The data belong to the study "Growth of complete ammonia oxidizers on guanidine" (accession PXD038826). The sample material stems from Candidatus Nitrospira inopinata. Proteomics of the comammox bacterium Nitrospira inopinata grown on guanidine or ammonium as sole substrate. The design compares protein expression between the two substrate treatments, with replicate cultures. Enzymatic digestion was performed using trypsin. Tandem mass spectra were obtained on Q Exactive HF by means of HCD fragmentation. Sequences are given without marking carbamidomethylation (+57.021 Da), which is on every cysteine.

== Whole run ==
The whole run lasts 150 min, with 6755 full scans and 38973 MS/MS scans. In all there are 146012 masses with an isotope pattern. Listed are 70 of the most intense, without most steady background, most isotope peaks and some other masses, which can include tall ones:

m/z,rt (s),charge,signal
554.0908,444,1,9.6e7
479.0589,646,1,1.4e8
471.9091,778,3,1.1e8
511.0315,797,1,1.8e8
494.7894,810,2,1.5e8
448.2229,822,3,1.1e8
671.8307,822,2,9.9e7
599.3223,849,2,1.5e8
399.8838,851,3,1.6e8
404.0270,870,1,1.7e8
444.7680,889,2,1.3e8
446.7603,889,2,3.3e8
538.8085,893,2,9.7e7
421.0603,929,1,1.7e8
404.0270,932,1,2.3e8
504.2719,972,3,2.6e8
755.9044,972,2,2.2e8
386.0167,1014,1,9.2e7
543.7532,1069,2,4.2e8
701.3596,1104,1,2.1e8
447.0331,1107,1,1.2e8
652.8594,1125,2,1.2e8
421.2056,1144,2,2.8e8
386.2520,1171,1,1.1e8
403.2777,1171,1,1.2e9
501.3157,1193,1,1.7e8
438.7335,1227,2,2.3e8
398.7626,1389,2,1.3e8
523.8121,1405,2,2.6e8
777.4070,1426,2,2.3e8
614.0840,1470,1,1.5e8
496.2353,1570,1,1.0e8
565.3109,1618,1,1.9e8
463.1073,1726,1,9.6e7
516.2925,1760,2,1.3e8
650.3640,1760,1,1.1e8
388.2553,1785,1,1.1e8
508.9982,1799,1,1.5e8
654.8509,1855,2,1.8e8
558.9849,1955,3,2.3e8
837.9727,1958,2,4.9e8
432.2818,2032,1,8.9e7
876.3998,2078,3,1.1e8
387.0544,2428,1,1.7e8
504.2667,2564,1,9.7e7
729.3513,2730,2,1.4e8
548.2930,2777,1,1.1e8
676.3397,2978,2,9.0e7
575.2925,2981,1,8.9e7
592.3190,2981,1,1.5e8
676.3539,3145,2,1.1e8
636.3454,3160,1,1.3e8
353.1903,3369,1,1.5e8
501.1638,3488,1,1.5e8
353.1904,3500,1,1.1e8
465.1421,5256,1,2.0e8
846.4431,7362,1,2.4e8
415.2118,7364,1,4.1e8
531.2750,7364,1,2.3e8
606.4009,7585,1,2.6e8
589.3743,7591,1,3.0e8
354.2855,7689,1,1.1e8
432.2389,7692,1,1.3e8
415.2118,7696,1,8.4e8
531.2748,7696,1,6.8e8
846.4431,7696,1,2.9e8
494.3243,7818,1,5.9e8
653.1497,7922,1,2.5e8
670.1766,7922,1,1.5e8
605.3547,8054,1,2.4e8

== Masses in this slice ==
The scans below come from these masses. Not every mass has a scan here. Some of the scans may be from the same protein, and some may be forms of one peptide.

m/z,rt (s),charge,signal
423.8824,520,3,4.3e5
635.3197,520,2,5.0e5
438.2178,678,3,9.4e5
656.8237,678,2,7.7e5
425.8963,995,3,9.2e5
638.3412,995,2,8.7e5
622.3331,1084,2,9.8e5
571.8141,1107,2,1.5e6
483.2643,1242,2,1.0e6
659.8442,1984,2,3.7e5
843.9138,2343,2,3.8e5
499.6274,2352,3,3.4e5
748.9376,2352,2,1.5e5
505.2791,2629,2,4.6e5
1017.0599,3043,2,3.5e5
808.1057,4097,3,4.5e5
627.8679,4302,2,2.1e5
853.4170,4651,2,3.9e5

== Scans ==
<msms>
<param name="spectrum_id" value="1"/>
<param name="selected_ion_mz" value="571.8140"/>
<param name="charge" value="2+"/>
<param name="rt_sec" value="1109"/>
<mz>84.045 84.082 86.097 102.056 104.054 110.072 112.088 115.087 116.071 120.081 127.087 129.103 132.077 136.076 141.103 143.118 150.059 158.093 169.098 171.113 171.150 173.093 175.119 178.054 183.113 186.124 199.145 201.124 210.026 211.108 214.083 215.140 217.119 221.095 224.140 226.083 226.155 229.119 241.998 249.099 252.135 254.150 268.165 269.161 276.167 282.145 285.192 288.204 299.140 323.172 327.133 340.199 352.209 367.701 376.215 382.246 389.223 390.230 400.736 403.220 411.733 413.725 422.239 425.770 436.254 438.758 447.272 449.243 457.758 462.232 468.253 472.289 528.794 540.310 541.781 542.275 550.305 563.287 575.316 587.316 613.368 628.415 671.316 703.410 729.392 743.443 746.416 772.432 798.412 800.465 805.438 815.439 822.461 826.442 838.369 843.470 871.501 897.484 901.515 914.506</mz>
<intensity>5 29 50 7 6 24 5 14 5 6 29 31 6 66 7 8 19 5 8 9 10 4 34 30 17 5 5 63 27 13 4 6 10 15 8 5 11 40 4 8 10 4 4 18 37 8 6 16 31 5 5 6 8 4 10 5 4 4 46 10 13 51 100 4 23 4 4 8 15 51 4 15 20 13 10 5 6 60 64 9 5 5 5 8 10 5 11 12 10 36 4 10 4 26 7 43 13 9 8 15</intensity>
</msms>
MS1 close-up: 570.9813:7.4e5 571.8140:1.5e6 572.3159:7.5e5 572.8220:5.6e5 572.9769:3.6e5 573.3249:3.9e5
Fragment matches: 175.119: y1; 276.167: y2; 462.232: y4; 575.316: y5; 746.416: y6; 843.470: y7; 422.239: y7++; 914.506: y8; 457.758: y8++; 229.119: b2; 158.093: y1-NH3; 729.392: y6-NH3; 826.442: y7-NH3; 413.725: y7-NH3++; 897.484: y8-NH3; 449.243: y8-NH3++; 211.108: b2-H2O; 282.145: b3-H2O; 550.305: b5-H2O; 102.056: a1; 201.124: a2; 141.103: int AP-CO; 143.118: int VA-CO; 169.098: int AP; 171.113: int VA; 268.165: int VAP; 269.161: int PK(+43.01); 285.192: int K(+43.01)I; 340.199: int APK(+43.01); 382.246: int PK(+43.01)I; 84.045: immonium E-H2O; 86.097: immonium L/I; 112.088: immonium R-NH3
Candidate: EVAPK(+43.01)IGETR [good]
Source protein: TldD/PmbA family protein (NITINOP_0809, A0A0S4KRE1, Candidatus Nitrospira)

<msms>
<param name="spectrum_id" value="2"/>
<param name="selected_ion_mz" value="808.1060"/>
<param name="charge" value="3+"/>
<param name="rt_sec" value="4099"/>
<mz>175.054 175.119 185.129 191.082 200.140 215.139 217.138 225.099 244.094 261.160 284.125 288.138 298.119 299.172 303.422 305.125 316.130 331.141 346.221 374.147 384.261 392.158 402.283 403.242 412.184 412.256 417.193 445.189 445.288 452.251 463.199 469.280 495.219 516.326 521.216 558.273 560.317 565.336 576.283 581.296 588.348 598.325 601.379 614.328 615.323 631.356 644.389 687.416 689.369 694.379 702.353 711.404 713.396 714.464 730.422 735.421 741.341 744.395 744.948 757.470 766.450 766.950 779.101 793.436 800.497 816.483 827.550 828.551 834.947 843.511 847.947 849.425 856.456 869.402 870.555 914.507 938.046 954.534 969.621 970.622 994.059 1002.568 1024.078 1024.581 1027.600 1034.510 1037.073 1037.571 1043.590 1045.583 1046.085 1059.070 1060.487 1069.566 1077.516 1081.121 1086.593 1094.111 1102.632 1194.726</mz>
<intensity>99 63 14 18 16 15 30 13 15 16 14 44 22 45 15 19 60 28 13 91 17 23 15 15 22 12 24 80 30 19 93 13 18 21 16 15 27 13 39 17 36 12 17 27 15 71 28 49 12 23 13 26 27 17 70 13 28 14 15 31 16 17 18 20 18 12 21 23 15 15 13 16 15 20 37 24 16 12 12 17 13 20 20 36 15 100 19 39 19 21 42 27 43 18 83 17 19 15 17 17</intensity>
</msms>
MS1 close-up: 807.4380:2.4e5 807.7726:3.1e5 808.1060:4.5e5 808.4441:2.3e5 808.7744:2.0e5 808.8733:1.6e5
Fragment matches: 175.119: y1; 346.221: y2; 445.288: y3; 560.317: y4; 631.356: y5; 730.422: y6; 843.511: y7; 1086.593: y9; 856.456: y15++; 185.129: b2; 299.172: b3; 412.256: b4; 469.280: b5; 711.404: b7; 614.328: y5-NH3; 713.396: y6-NH3; 954.534: y8-NH3; 1069.566: y9-NH3; 847.947: y15-NH3++; 452.251: b5-NH3; 565.336: b6-NH3; 694.379: b7-NH3; 384.261: a4; 284.125: int EPG; 412.184: int PGEQ
Candidate: IANIGLEPGEQTLDQLVADVK(+43.01)R [good]
Source protein: TldD/PmbA family protein (NITINOP_0809, A0A0S4KRE1, Candidatus Nitrospira)

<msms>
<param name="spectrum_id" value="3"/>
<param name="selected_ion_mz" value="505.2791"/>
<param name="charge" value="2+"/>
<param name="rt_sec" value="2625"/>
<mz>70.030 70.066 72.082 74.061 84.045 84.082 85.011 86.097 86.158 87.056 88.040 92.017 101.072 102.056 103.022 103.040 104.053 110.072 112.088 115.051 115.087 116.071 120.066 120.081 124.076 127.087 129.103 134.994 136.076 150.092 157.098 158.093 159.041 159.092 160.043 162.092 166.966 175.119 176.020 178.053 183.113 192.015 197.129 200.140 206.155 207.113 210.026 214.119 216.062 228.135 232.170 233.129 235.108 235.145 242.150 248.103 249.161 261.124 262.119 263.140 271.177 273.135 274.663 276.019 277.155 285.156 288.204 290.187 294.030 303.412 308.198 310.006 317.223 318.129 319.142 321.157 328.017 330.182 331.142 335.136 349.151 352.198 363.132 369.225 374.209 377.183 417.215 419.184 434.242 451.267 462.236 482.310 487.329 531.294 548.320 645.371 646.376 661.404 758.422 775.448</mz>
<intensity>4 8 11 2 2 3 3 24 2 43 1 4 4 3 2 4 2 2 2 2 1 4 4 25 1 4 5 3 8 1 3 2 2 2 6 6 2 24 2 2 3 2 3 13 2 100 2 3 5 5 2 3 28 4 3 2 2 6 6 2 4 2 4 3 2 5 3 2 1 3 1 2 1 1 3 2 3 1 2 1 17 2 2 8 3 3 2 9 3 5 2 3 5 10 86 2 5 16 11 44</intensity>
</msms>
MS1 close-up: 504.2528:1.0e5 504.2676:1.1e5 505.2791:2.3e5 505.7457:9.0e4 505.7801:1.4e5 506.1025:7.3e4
Fragment matches: 175.119: y1; 288.204: y2; 451.267: y3; 548.320: y4; 274.663: y4++; 661.404: y5; 775.448: y6; 235.108: b2; 349.151: b3; 462.236: b4; 158.093: y1-NH3; 271.177: y2-NH3; 434.242: y3-NH3; 531.294: y4-NH3; 758.422: y6-NH3; 331.142: b3-H2O; 207.113: a2; 321.157: a3; 200.140: int NL-CO; 228.135: int NL; 233.129: int PY-CO; 249.161: int YL-CO; 261.124: int PY; 262.119: int FN; 277.155: int YL; 374.209: int LPY; 70.066: immonium P; 86.097: immonium L/I; 87.056: immonium N; 112.088: immonium R-NH3; 120.081: immonium F; 136.076: immonium Y
Candidate: SFNLPYLR [firm]
Source protein: TldD/PmbA family protein (NITINOP_0809, A0A0S4KRE1, Candidatus Nitrospira)

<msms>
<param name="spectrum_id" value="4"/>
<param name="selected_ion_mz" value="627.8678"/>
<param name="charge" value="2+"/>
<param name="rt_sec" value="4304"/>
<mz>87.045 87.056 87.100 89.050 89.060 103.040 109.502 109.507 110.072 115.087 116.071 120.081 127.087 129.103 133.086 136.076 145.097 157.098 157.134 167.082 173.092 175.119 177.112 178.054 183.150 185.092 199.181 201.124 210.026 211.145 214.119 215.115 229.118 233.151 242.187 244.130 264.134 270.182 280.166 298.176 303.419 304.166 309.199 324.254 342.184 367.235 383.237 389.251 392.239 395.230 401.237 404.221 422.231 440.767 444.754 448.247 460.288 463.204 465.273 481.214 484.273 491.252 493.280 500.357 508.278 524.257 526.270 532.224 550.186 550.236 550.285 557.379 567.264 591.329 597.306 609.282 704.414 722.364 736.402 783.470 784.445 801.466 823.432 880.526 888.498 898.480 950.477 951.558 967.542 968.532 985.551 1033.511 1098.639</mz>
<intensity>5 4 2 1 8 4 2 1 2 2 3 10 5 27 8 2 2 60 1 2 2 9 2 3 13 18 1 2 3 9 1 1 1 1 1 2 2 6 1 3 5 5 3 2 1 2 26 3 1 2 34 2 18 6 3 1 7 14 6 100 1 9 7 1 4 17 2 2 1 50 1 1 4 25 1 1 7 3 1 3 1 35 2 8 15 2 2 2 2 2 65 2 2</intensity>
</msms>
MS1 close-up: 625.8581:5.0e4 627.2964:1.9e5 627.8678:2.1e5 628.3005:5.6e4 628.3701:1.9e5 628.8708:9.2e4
Fragment matches: 175.119: y1; 389.251: y3; 460.288: y4; 591.329: y5; 704.414: y6; 801.466: y7; 401.237: y7++; 888.498: y8; 444.754: y8++; 985.551: y9; 493.280: y9++; 1098.639: y10; 157.098: b1; 270.182: b2; 367.235: b3; 784.445: y7-NH3; 968.532: y9-NH3; 484.273: y9-H2O++; 129.103: a1; 242.187: a2; 145.097: int AT-CO; 167.082: int PS-H2O; 173.092: int AT; 183.150: int LP-CO; 185.092: int PS; 211.145: int LP; 280.166: int LPS-H2O; 298.176: int LPS; 342.184: int PIM; 395.230: int LPSP; 526.270: int PSPIM; 597.306: int PSPIMA
Candidate: (+43.01)-LLPSPIMATLR [good]
Source protein: 2-oxo-carboxylic acid reductase (Glyoxalate reductase) (2-ketoaldonate reductase) (tiaE, A0A0S4KWE3, Candidatus Nitrospira)

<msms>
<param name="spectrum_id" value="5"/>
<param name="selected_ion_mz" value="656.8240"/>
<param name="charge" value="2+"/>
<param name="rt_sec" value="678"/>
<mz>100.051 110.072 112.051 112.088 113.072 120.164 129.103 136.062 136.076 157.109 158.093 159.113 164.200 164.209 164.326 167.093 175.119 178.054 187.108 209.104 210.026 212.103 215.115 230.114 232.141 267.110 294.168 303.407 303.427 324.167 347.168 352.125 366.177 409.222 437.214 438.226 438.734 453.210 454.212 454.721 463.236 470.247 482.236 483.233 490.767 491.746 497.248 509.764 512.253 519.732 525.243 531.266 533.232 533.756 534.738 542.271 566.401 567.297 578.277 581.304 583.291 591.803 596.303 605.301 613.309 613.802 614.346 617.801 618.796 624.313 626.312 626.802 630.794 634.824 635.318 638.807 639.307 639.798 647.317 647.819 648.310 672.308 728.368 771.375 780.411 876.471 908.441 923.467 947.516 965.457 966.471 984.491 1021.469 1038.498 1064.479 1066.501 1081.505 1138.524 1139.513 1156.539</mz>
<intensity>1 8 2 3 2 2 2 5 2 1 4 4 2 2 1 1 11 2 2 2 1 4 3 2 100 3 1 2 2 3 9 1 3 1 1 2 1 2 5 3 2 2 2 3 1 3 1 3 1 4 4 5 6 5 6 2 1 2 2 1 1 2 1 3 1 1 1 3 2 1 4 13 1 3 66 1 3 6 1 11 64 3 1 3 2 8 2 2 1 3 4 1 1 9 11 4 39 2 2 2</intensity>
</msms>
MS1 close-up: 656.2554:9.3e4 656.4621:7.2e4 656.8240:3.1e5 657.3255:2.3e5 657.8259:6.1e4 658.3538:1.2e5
Fragment matches: 175.119: y1; 232.141: y2; 347.168: y3; 533.232: y5; 463.236: y8++; 491.746: y9++; 542.271: y10++; 591.803: y11++; 230.114: b2; 525.243: b5; 624.313: b6; 780.411: b7; 966.471: b9; 1081.505: b10; 1138.524: b11; 157.109: y1-H2O; 158.093: y1-NH3; 215.115: y2-NH3; 672.308: y6-NH3; 771.375: y7-NH3; 908.441: y8-NH3; 454.721: y8-NH3++; 965.457: y9-NH3; 483.233: y9-NH3++; 1066.501: y10-NH3; 533.756: y10-NH3++; 583.291: y11-NH3++; 212.103: b2-H2O; 1064.479: b10-NH3; 497.248: a5; 647.819: p-H2O++; 648.310: p-NH3++; 110.072: immonium H; 112.088: immonium R-NH3
Candidate: (+43.01)-SVTGHVRGEDGR [good]
Source protein: TldD/PmbA family protein (NITINOP_0809, A0A0S4KRE1, Candidatus Nitrospira)

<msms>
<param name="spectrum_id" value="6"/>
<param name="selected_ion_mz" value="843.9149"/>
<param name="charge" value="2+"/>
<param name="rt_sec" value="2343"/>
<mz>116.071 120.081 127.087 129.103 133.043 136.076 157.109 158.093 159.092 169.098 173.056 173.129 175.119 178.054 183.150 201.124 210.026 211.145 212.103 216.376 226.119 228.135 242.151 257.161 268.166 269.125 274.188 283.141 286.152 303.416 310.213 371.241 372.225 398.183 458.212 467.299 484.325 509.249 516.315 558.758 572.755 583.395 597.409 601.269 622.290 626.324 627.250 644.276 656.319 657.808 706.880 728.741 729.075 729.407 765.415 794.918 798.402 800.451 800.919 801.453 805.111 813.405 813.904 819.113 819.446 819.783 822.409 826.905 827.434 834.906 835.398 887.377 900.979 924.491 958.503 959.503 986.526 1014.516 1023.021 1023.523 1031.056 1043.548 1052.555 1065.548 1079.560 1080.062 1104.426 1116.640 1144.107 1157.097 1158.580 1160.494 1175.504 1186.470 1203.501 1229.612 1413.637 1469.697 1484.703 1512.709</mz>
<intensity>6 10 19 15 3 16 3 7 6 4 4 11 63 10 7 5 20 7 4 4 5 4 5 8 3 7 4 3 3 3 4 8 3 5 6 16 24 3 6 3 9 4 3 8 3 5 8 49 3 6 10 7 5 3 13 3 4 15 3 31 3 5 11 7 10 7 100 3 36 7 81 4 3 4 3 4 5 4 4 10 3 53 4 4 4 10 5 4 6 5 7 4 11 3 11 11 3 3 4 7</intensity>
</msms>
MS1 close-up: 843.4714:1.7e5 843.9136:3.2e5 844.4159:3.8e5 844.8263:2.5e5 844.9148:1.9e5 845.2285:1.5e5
Fragment matches: 175.119: y1; 274.188: y2; 484.325: y4; 583.395: y5; 800.451: y7; 986.526: y8; 1043.548: y9; 1158.580: y10; 1229.612: y11; 458.212: b4; 644.276: b6; 887.377: b8; 1104.426: b10; 1203.501: b11; 1413.637: b13; 1512.709: b14; 157.109: y1-H2O; 158.093: y1-NH3; 257.161: y2-NH3; 467.299: y4-NH3; 627.250: b6-NH3; 1186.470: b11-NH3; 1175.504: a11; 1484.703: a14; 834.906: p-H2O++; 835.398: p-NH3++; 173.056: int DG; 183.150: int PI-CO; 211.145: int PI; 310.213: int VPI; 133.043: immonium C(cam); 159.092: immonium W
Candidate: (+43.01)-GSNRADGWGCVPIVR [fair]
Source protein: TldD/PmbA family protein (NITINOP_0809, A0A0S4KRE1, Candidatus Nitrospira), if the peptide is right

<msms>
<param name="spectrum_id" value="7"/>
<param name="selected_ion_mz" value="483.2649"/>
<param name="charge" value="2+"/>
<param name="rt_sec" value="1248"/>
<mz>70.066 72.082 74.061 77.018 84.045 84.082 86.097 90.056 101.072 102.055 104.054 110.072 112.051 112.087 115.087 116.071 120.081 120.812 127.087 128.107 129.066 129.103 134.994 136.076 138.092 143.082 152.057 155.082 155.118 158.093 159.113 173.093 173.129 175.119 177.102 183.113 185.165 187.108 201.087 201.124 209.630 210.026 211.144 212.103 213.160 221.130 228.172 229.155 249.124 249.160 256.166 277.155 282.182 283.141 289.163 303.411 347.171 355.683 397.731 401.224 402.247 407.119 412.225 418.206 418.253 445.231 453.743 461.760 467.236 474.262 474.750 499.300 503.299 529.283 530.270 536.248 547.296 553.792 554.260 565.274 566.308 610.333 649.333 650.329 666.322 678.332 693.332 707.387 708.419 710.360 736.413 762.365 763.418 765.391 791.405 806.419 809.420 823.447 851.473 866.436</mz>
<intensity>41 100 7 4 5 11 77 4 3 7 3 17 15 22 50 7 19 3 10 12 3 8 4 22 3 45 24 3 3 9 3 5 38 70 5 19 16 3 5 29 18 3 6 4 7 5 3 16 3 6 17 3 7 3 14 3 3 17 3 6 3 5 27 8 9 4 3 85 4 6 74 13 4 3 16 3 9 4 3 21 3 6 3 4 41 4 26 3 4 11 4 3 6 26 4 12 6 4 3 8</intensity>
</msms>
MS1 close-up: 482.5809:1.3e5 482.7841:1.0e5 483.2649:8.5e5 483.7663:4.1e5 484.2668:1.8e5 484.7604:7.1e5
Fragment matches: 175.119: y1; 418.253: y3; 547.296: y4; 710.360: y5; 355.683: y5++; 823.447: y6; 412.225: y6++; 143.082: b1; 256.166: b2; 791.405: b6; 158.093: y1-NH3; 529.283: y4-H2O; 693.332: y5-NH3; 347.171: y5-NH3++; 806.419: y6-NH3; 115.087: a1; 228.172: a2; 474.262: p-H2O++; 474.750: p-NH3++; 249.160: int LY-CO; 277.155: int LY; 536.248: int YESR; 72.082: immonium V; 84.045: immonium E-H2O; 86.097: immonium L/I; 102.055: immonium E; 112.087: immonium R-NH3; 136.076: immonium Y
Candidate: (+43.01)-VLYESRR [good]
Source protein: 2-oxo-carboxylic acid reductase (Glyoxalate reductase) (2-ketoaldonate reductase) (tiaE, A0A0S4KWE3, Candidatus Nitrospira)

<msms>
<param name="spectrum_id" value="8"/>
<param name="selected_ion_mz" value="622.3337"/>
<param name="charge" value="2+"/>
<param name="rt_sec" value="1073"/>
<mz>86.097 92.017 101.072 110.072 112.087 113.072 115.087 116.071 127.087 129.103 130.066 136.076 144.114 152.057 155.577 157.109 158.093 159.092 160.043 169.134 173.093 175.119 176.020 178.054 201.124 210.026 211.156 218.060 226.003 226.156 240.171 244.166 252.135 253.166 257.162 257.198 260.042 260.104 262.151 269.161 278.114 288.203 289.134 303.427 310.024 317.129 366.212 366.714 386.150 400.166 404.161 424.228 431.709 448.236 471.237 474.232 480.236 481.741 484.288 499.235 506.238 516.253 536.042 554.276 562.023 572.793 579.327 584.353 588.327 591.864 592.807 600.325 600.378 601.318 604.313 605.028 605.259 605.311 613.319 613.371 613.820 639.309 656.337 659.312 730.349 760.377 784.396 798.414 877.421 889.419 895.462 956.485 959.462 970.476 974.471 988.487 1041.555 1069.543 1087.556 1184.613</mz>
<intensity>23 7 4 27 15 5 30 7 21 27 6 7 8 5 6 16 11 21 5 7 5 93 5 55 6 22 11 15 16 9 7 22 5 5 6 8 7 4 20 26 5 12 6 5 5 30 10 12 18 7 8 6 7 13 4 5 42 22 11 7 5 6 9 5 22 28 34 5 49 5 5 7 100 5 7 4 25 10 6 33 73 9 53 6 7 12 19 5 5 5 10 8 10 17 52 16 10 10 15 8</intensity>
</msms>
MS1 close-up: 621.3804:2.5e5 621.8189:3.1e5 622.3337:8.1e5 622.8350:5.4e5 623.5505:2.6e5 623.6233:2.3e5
Fragment matches: 175.119: y1; 588.327: y4; 760.377: y6; 889.419: y7; 988.487: y8; 1087.556: y9; 484.288: b4; 656.337: b6; 784.396: b7; 970.476: b8; 1069.543: b9; 157.109: y1-H2O; 158.093: y1-NH3; 257.162: y2-NH3; 262.151: b5-H2O++; 639.309: b6-NH3; 1041.555: a9; 613.820: p-NH3++; 101.072: immonium Q; 112.087: immonium R-NH3; 159.092: immonium W
Candidate: RVVEGDQWVR [firm]
Source protein: 2-oxo-carboxylic acid reductase (Glyoxalate reductase) (2-ketoaldonate reductase) (tiaE, A0A0S4KWE3, Candidatus Nitrospira)

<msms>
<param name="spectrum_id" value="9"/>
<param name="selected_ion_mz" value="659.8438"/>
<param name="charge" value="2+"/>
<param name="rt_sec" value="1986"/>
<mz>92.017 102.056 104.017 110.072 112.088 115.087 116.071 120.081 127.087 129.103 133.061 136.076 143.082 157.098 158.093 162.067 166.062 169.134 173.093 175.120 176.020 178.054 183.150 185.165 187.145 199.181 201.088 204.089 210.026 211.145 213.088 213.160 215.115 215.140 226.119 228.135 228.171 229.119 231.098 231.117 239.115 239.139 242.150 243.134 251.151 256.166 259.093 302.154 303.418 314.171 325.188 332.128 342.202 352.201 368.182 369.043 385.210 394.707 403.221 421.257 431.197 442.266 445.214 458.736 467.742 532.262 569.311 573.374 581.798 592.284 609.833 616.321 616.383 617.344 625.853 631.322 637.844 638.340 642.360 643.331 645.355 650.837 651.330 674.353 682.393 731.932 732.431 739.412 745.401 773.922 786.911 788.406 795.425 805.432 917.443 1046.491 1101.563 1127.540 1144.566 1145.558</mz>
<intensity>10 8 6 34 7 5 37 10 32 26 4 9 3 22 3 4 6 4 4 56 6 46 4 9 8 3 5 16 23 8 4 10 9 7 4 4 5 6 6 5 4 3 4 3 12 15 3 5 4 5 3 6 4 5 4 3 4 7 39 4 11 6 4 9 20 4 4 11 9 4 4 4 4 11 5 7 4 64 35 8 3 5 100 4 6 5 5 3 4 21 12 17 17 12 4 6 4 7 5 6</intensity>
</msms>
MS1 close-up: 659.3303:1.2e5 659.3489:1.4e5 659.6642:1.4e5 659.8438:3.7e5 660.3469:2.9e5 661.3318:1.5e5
Fragment matches: 175.120: y1; 805.432: y6; 403.221: y6++; 467.742: y7++; 532.262: y8++; 581.798: y9++; 157.098: b1; 256.166: b2; 385.210: b3; 1144.566: b9; 158.093: y1-NH3; 592.284: y4-NH3; 788.406: y6-NH3; 394.707: y6-NH3++; 917.443: y7-NH3; 458.736: y7-H2O++; 1046.491: y8-NH3; 1145.558: y9-NH3; 1127.540: b9-NH3; 129.103: a1; 228.171: a2; 650.837: p-H2O++; 651.330: p-NH3++; 631.322: int PVYRD; 102.056: immonium E; 112.088: immonium R-NH3; 136.076: immonium Y
Candidate: (+43.01)-LVEEPVYRDR [fair]
Source protein: TldD/PmbA family protein (NITINOP_0809, A0A0S4KRE1, Candidatus Nitrospira), if the peptide is right

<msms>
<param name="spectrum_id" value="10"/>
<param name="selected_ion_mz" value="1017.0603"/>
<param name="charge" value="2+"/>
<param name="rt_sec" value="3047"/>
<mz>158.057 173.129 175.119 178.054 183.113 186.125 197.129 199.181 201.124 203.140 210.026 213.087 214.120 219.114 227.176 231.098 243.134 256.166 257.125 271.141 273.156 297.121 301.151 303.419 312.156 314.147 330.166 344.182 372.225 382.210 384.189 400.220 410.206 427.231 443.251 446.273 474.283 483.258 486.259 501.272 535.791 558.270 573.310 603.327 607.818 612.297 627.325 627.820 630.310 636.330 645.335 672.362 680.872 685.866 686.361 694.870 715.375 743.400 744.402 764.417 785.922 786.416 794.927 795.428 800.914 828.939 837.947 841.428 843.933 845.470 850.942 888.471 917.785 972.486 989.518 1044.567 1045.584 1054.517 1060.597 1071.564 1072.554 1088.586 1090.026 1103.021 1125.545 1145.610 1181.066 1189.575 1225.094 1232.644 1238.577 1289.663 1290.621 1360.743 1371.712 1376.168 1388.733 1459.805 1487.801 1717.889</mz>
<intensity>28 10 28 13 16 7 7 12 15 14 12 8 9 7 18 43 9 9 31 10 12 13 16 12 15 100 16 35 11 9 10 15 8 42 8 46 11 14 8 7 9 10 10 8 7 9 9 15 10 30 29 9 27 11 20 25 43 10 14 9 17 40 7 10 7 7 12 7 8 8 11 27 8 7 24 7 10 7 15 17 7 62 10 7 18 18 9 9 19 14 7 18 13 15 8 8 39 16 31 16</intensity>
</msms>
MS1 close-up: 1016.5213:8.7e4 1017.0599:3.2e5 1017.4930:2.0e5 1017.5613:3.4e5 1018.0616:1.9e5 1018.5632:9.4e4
Fragment matches: nothing assigned
Candidate: no reliable match

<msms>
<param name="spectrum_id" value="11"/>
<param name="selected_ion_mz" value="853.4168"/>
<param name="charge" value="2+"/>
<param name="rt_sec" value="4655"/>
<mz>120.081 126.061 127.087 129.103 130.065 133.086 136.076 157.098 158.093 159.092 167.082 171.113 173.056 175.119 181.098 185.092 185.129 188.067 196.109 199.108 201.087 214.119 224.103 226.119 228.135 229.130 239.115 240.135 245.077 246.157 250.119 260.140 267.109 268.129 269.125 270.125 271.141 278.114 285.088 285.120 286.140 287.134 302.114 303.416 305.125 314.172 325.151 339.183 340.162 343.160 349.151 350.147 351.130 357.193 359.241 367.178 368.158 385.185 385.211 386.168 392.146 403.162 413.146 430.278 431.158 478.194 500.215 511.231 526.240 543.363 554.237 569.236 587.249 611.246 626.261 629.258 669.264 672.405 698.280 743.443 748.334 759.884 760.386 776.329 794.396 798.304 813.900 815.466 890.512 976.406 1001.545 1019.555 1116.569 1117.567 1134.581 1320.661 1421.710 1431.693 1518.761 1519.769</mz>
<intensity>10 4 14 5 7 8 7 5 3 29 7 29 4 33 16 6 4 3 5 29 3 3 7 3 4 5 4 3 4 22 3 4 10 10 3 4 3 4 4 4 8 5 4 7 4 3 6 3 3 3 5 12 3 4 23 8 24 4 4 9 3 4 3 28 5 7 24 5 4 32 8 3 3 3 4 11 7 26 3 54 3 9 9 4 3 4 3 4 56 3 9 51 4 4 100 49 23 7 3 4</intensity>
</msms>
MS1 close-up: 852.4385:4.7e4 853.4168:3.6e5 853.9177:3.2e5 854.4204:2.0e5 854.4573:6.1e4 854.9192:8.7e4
Fragment matches: 175.119: y1; 246.157: y2; 359.241: y3; 430.278: y4; 543.363: y5; 672.405: y6; 743.443: y7; 890.512: y8; 1019.555: y9; 1134.581: y10; 1320.661: y11; 1421.710: y12; 1518.761: y13; 759.884: y13++; 188.067: b2; 285.120: b3; 386.168: b4; 158.093: y1-NH3; 229.130: y2-NH3; 1001.545: y9-H2O; 1116.569: y10-H2O; 794.396: y14-H2O++; 267.109: b3-H2O; 368.158: b4-H2O; 554.237: b5-H2O; 669.264: b6-H2O; 798.304: b7-H2O; 157.098: int SP-CO; 167.082: int SP-H2O; 171.113: int PT-CO; 181.098: int PT-H2O; 185.092: int SP; 185.129: int LA; 199.108: int PT; 201.087: int AE; 245.077: int DE; 268.129: int SPT-H2O; 286.140: int SPT; 302.114: int WD; 314.172: int AEL; 367.178: int PTW-H2O; 385.185: int PTW; 385.211: int AELA; 392.146: int DEF; 403.162: int TWD; 413.146: int WDE-H2O; 431.158: int WDE; 500.215: int PTWD; 629.258: int PTWDE; 776.329: int PTWDEF; 120.081: immonium F; 159.092: immonium W; 760.386: y13++ 13C; 1117.567: y10-H2O 13C; 1519.769: y13 13C
Candidate: (+43.01)-GSPTWDEFAELALAR [fair]
Source protein: TldD/PmbA family protein (NITINOP_0809, A0A0S4KRE1, Candidatus Nitrospira), if the peptide is right

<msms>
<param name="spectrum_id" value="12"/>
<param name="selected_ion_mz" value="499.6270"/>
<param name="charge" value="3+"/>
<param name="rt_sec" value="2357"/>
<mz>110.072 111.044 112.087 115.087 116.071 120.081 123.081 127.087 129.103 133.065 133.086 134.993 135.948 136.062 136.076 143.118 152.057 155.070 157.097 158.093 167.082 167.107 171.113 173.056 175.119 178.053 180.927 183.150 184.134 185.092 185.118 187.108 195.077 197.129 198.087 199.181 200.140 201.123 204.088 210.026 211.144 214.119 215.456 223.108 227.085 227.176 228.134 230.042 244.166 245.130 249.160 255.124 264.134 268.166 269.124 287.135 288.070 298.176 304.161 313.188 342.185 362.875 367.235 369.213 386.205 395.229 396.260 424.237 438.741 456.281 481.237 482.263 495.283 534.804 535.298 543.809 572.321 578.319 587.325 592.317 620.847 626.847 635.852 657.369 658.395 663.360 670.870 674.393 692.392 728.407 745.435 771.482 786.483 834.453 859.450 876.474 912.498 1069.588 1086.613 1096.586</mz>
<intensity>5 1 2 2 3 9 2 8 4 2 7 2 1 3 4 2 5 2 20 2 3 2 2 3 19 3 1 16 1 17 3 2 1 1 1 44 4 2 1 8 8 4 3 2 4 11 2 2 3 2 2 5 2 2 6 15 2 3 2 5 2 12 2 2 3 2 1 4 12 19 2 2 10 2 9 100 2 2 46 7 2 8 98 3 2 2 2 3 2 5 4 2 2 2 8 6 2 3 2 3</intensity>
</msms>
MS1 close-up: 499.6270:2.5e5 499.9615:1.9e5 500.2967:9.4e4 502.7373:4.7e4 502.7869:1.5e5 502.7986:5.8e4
Fragment matches: 175.119: y1; 304.161: y2; 674.393: y5; 745.435: y6; 876.474: y7; 438.741: y7++; 495.283: y8++; 1086.613: y9; 543.809: y9++; 587.325: y10++; 635.852: y11++; 424.237: y11+++; 692.392: y12++; 227.176: b2; 158.093: y1-NH3; 287.135: y2-NH3; 657.369: y5-NH3; 728.407: y6-NH3; 859.450: y7-NH3; 1069.588: y9-NH3; 534.804: y9-H2O++; 535.298: y9-NH3++; 578.319: y10-H2O++; 626.847: y11-H2O++; 199.181: a2; 157.097: int PS-CO; 167.082: int PS-H2O; 183.150: int LP-CO; 185.092: int PS; 211.144: int LP; 245.130: int IM; 298.176: int LPS; 342.185: int PIM; 395.229: int LPSP; 112.087: immonium R-NH3
Candidate: LLPSPIMATLRER [firm]
Source protein: 2-oxo-carboxylic acid reductase (Glyoxalate reductase) (2-ketoaldonate reductase) (tiaE, A0A0S4KWE3, Candidatus Nitrospira)

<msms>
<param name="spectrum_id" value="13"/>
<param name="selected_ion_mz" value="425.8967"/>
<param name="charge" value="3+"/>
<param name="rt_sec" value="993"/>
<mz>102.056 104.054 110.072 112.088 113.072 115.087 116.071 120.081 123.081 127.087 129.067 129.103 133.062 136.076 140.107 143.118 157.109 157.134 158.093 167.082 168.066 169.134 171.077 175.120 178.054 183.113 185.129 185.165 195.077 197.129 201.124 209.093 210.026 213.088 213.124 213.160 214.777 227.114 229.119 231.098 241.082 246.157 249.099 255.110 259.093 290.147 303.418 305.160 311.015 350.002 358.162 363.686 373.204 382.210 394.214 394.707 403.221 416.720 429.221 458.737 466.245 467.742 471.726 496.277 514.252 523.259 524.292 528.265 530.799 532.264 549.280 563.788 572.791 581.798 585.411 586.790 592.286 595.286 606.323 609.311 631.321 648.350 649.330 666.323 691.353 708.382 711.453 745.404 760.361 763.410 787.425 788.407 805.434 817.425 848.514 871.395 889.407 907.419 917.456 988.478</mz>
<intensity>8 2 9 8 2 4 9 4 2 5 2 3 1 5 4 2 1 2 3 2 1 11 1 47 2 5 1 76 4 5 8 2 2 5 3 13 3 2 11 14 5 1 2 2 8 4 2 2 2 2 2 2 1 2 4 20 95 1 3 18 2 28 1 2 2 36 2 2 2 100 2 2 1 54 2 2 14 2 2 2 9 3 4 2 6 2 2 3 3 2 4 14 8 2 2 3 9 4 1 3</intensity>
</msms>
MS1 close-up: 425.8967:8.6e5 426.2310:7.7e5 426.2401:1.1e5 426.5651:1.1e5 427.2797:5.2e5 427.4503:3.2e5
Fragment matches: 175.120: y1; 290.147: y2; 609.311: y4; 305.160: y4++; 708.382: y5; 805.434: y6; 403.221: y6++; 467.742: y7++; 532.264: y8++; 581.798: y9++; 213.160: b2; 157.109: y1-H2O; 158.093: y1-NH3; 429.221: y3-NH3; 592.286: y4-NH3; 691.353: y5-NH3; 787.425: y6-H2O; 788.407: y6-NH3; 394.214: y6-H2O++; 394.707: y6-NH3++; 917.456: y7-NH3; 458.737: y7-H2O++; 523.259: y8-H2O++; 572.791: y9-H2O++; 185.165: a2; 169.134: int PV-CO; 197.129: int PV; 201.124: int VE-CO; 229.119: int VE; 231.098: int EE-CO; 241.082: int EE-H2O; 259.093: int EE; 358.162: int VEE; 631.321: int PVYRD; 102.056: immonium E; 112.088: immonium R-NH3; 136.076: immonium Y
Candidate: LVEEPVYRDR [firm]
Source protein: TldD/PmbA family protein (NITINOP_0809, A0A0S4KRE1, Candidatus Nitrospira)

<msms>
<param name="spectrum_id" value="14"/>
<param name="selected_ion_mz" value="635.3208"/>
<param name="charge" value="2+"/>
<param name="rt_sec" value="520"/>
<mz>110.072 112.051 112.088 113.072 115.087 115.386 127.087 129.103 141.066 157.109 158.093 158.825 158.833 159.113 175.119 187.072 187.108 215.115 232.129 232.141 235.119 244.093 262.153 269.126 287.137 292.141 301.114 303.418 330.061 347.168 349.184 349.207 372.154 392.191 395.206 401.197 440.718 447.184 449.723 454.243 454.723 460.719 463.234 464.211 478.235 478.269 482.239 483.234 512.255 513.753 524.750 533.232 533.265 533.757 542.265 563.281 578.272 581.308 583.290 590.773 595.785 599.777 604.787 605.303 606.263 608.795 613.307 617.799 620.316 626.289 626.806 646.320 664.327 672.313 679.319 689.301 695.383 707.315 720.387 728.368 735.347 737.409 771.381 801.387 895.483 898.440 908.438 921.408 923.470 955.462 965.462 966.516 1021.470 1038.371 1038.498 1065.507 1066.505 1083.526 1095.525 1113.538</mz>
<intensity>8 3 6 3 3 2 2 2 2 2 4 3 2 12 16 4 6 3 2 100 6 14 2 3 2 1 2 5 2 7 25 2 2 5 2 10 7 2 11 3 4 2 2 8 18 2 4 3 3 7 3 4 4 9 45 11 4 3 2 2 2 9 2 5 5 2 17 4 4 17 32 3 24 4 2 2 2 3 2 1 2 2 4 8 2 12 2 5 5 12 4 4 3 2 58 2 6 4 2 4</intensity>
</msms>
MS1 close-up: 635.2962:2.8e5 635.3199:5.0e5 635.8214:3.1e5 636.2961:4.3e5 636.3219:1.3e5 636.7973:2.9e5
Relative to scan 5, this peptide measures about 43.01 Da lighter. Recurring here: scan 5's y1, y2, y3, y5, y8++ and y10++. Shifted by that mass: that scan's b2 to 187.108, b5 to 482.239, b6 to 581.308, b7 to 737.409, b9 to 923.470.
Fragment matches: 175.119: y1; 232.141: y2; 347.168: y3; 533.232: y5; 463.234: y8++; 1083.526: y10; 542.265: y10++; 187.108: b2; 482.239: b5; 581.308: b6; 737.409: b7; 923.470: b9; 1038.498: b10; 1095.525: b11; 157.109: y1-H2O; 158.093: y1-NH3; 215.115: y2-NH3; 672.313: y6-NH3; 771.381: y7-NH3; 908.438: y8-NH3; 454.723: y8-NH3++; 965.462: y9-NH3; 483.234: y9-NH3++; 1066.505: y10-NH3; 533.265: y10-H2O++; 533.757: y10-NH3++; 583.290: y11-NH3++; 720.387: b7-NH3; 1021.470: b10-NH3; 159.113: a2; 454.243: a5; 626.806: p-NH3++; 187.072: int GE; 395.206: int VTGH; 110.072: immonium H; 112.088: immonium R-NH3
Candidate: SVTGHVRGEDGR [firm]
Source protein: TldD/PmbA family protein (NITINOP_0809, A0A0S4KRE1, Candidatus Nitrospira)

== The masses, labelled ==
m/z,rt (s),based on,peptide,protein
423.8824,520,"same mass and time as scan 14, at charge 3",SVTGHVRGEDGR,TldD/PmbA family protein (A0A0S4KRE1)
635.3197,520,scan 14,SVTGHVRGEDGR,TldD/PmbA family protein (A0A0S4KRE1)
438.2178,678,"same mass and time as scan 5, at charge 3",(+43.01)-SVTGHVRGEDGR,TldD/PmbA family protein (A0A0S4KRE1)
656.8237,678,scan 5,(+43.01)-SVTGHVRGEDGR,TldD/PmbA family protein (A0A0S4KRE1)
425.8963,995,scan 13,LVEEPVYRDR,TldD/PmbA family protein (A0A0S4KRE1)
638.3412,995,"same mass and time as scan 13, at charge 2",LVEEPVYRDR,TldD/PmbA family protein (A0A0S4KRE1)
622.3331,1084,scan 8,RVVEGDQWVR,tiaE
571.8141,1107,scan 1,EVAPK(+43.01)IGETR,TldD/PmbA family protein (A0A0S4KRE1)
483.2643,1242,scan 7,(+43.01)-VLYESRR,tiaE
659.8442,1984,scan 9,(+43.01)-LVEEPVYRDR (uncertain),"TldD/PmbA family protein (A0A0S4KRE1), if the peptide is right"
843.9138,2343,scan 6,(+43.01)-GSNRADGWGCVPIVR (uncertain),"TldD/PmbA family protein (A0A0S4KRE1), if the peptide is right"
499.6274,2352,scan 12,LLPSPIMATLRER,tiaE
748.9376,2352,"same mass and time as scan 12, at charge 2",LLPSPIMATLRER,tiaE
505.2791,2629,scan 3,SFNLPYLR,TldD/PmbA family protein (A0A0S4KRE1)
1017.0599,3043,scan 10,unknown,-
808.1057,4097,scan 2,IANIGLEPGEQTLDQLVADVK(+43.01)R,TldD/PmbA family protein (A0A0S4KRE1)
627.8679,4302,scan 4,(+43.01)-LLPSPIMATLR,tiaE
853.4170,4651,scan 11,(+43.01)-GSPTWDEFAELALAR (uncertain),"TldD/PmbA family protein (A0A0S4KRE1), if the peptide is right"

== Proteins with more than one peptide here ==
- Scans 1, 2, 3, 5, 13 and 14: 5 peptides of TldD/PmbA family protein (NITINOP_0809, A0A0S4KRE1, Candidatus Nitrospira). These scans cover residues 32-43, 102-111, 194-201, 334-343 and 361-382 of its 485 residues. Scans 6, 9 and 11 may belong here too.
- Scans 4, 7, 8 and 12: 4 peptides of 2-oxo-carboxylic acid reductase (Glyoxalate reductase) (2-ketoaldonate reductase) (tiaE, A0A0S4KWE3, Candidatus Nitrospira). These scans cover residues 11-23, 120-129 and 174-180 of its 319 residues.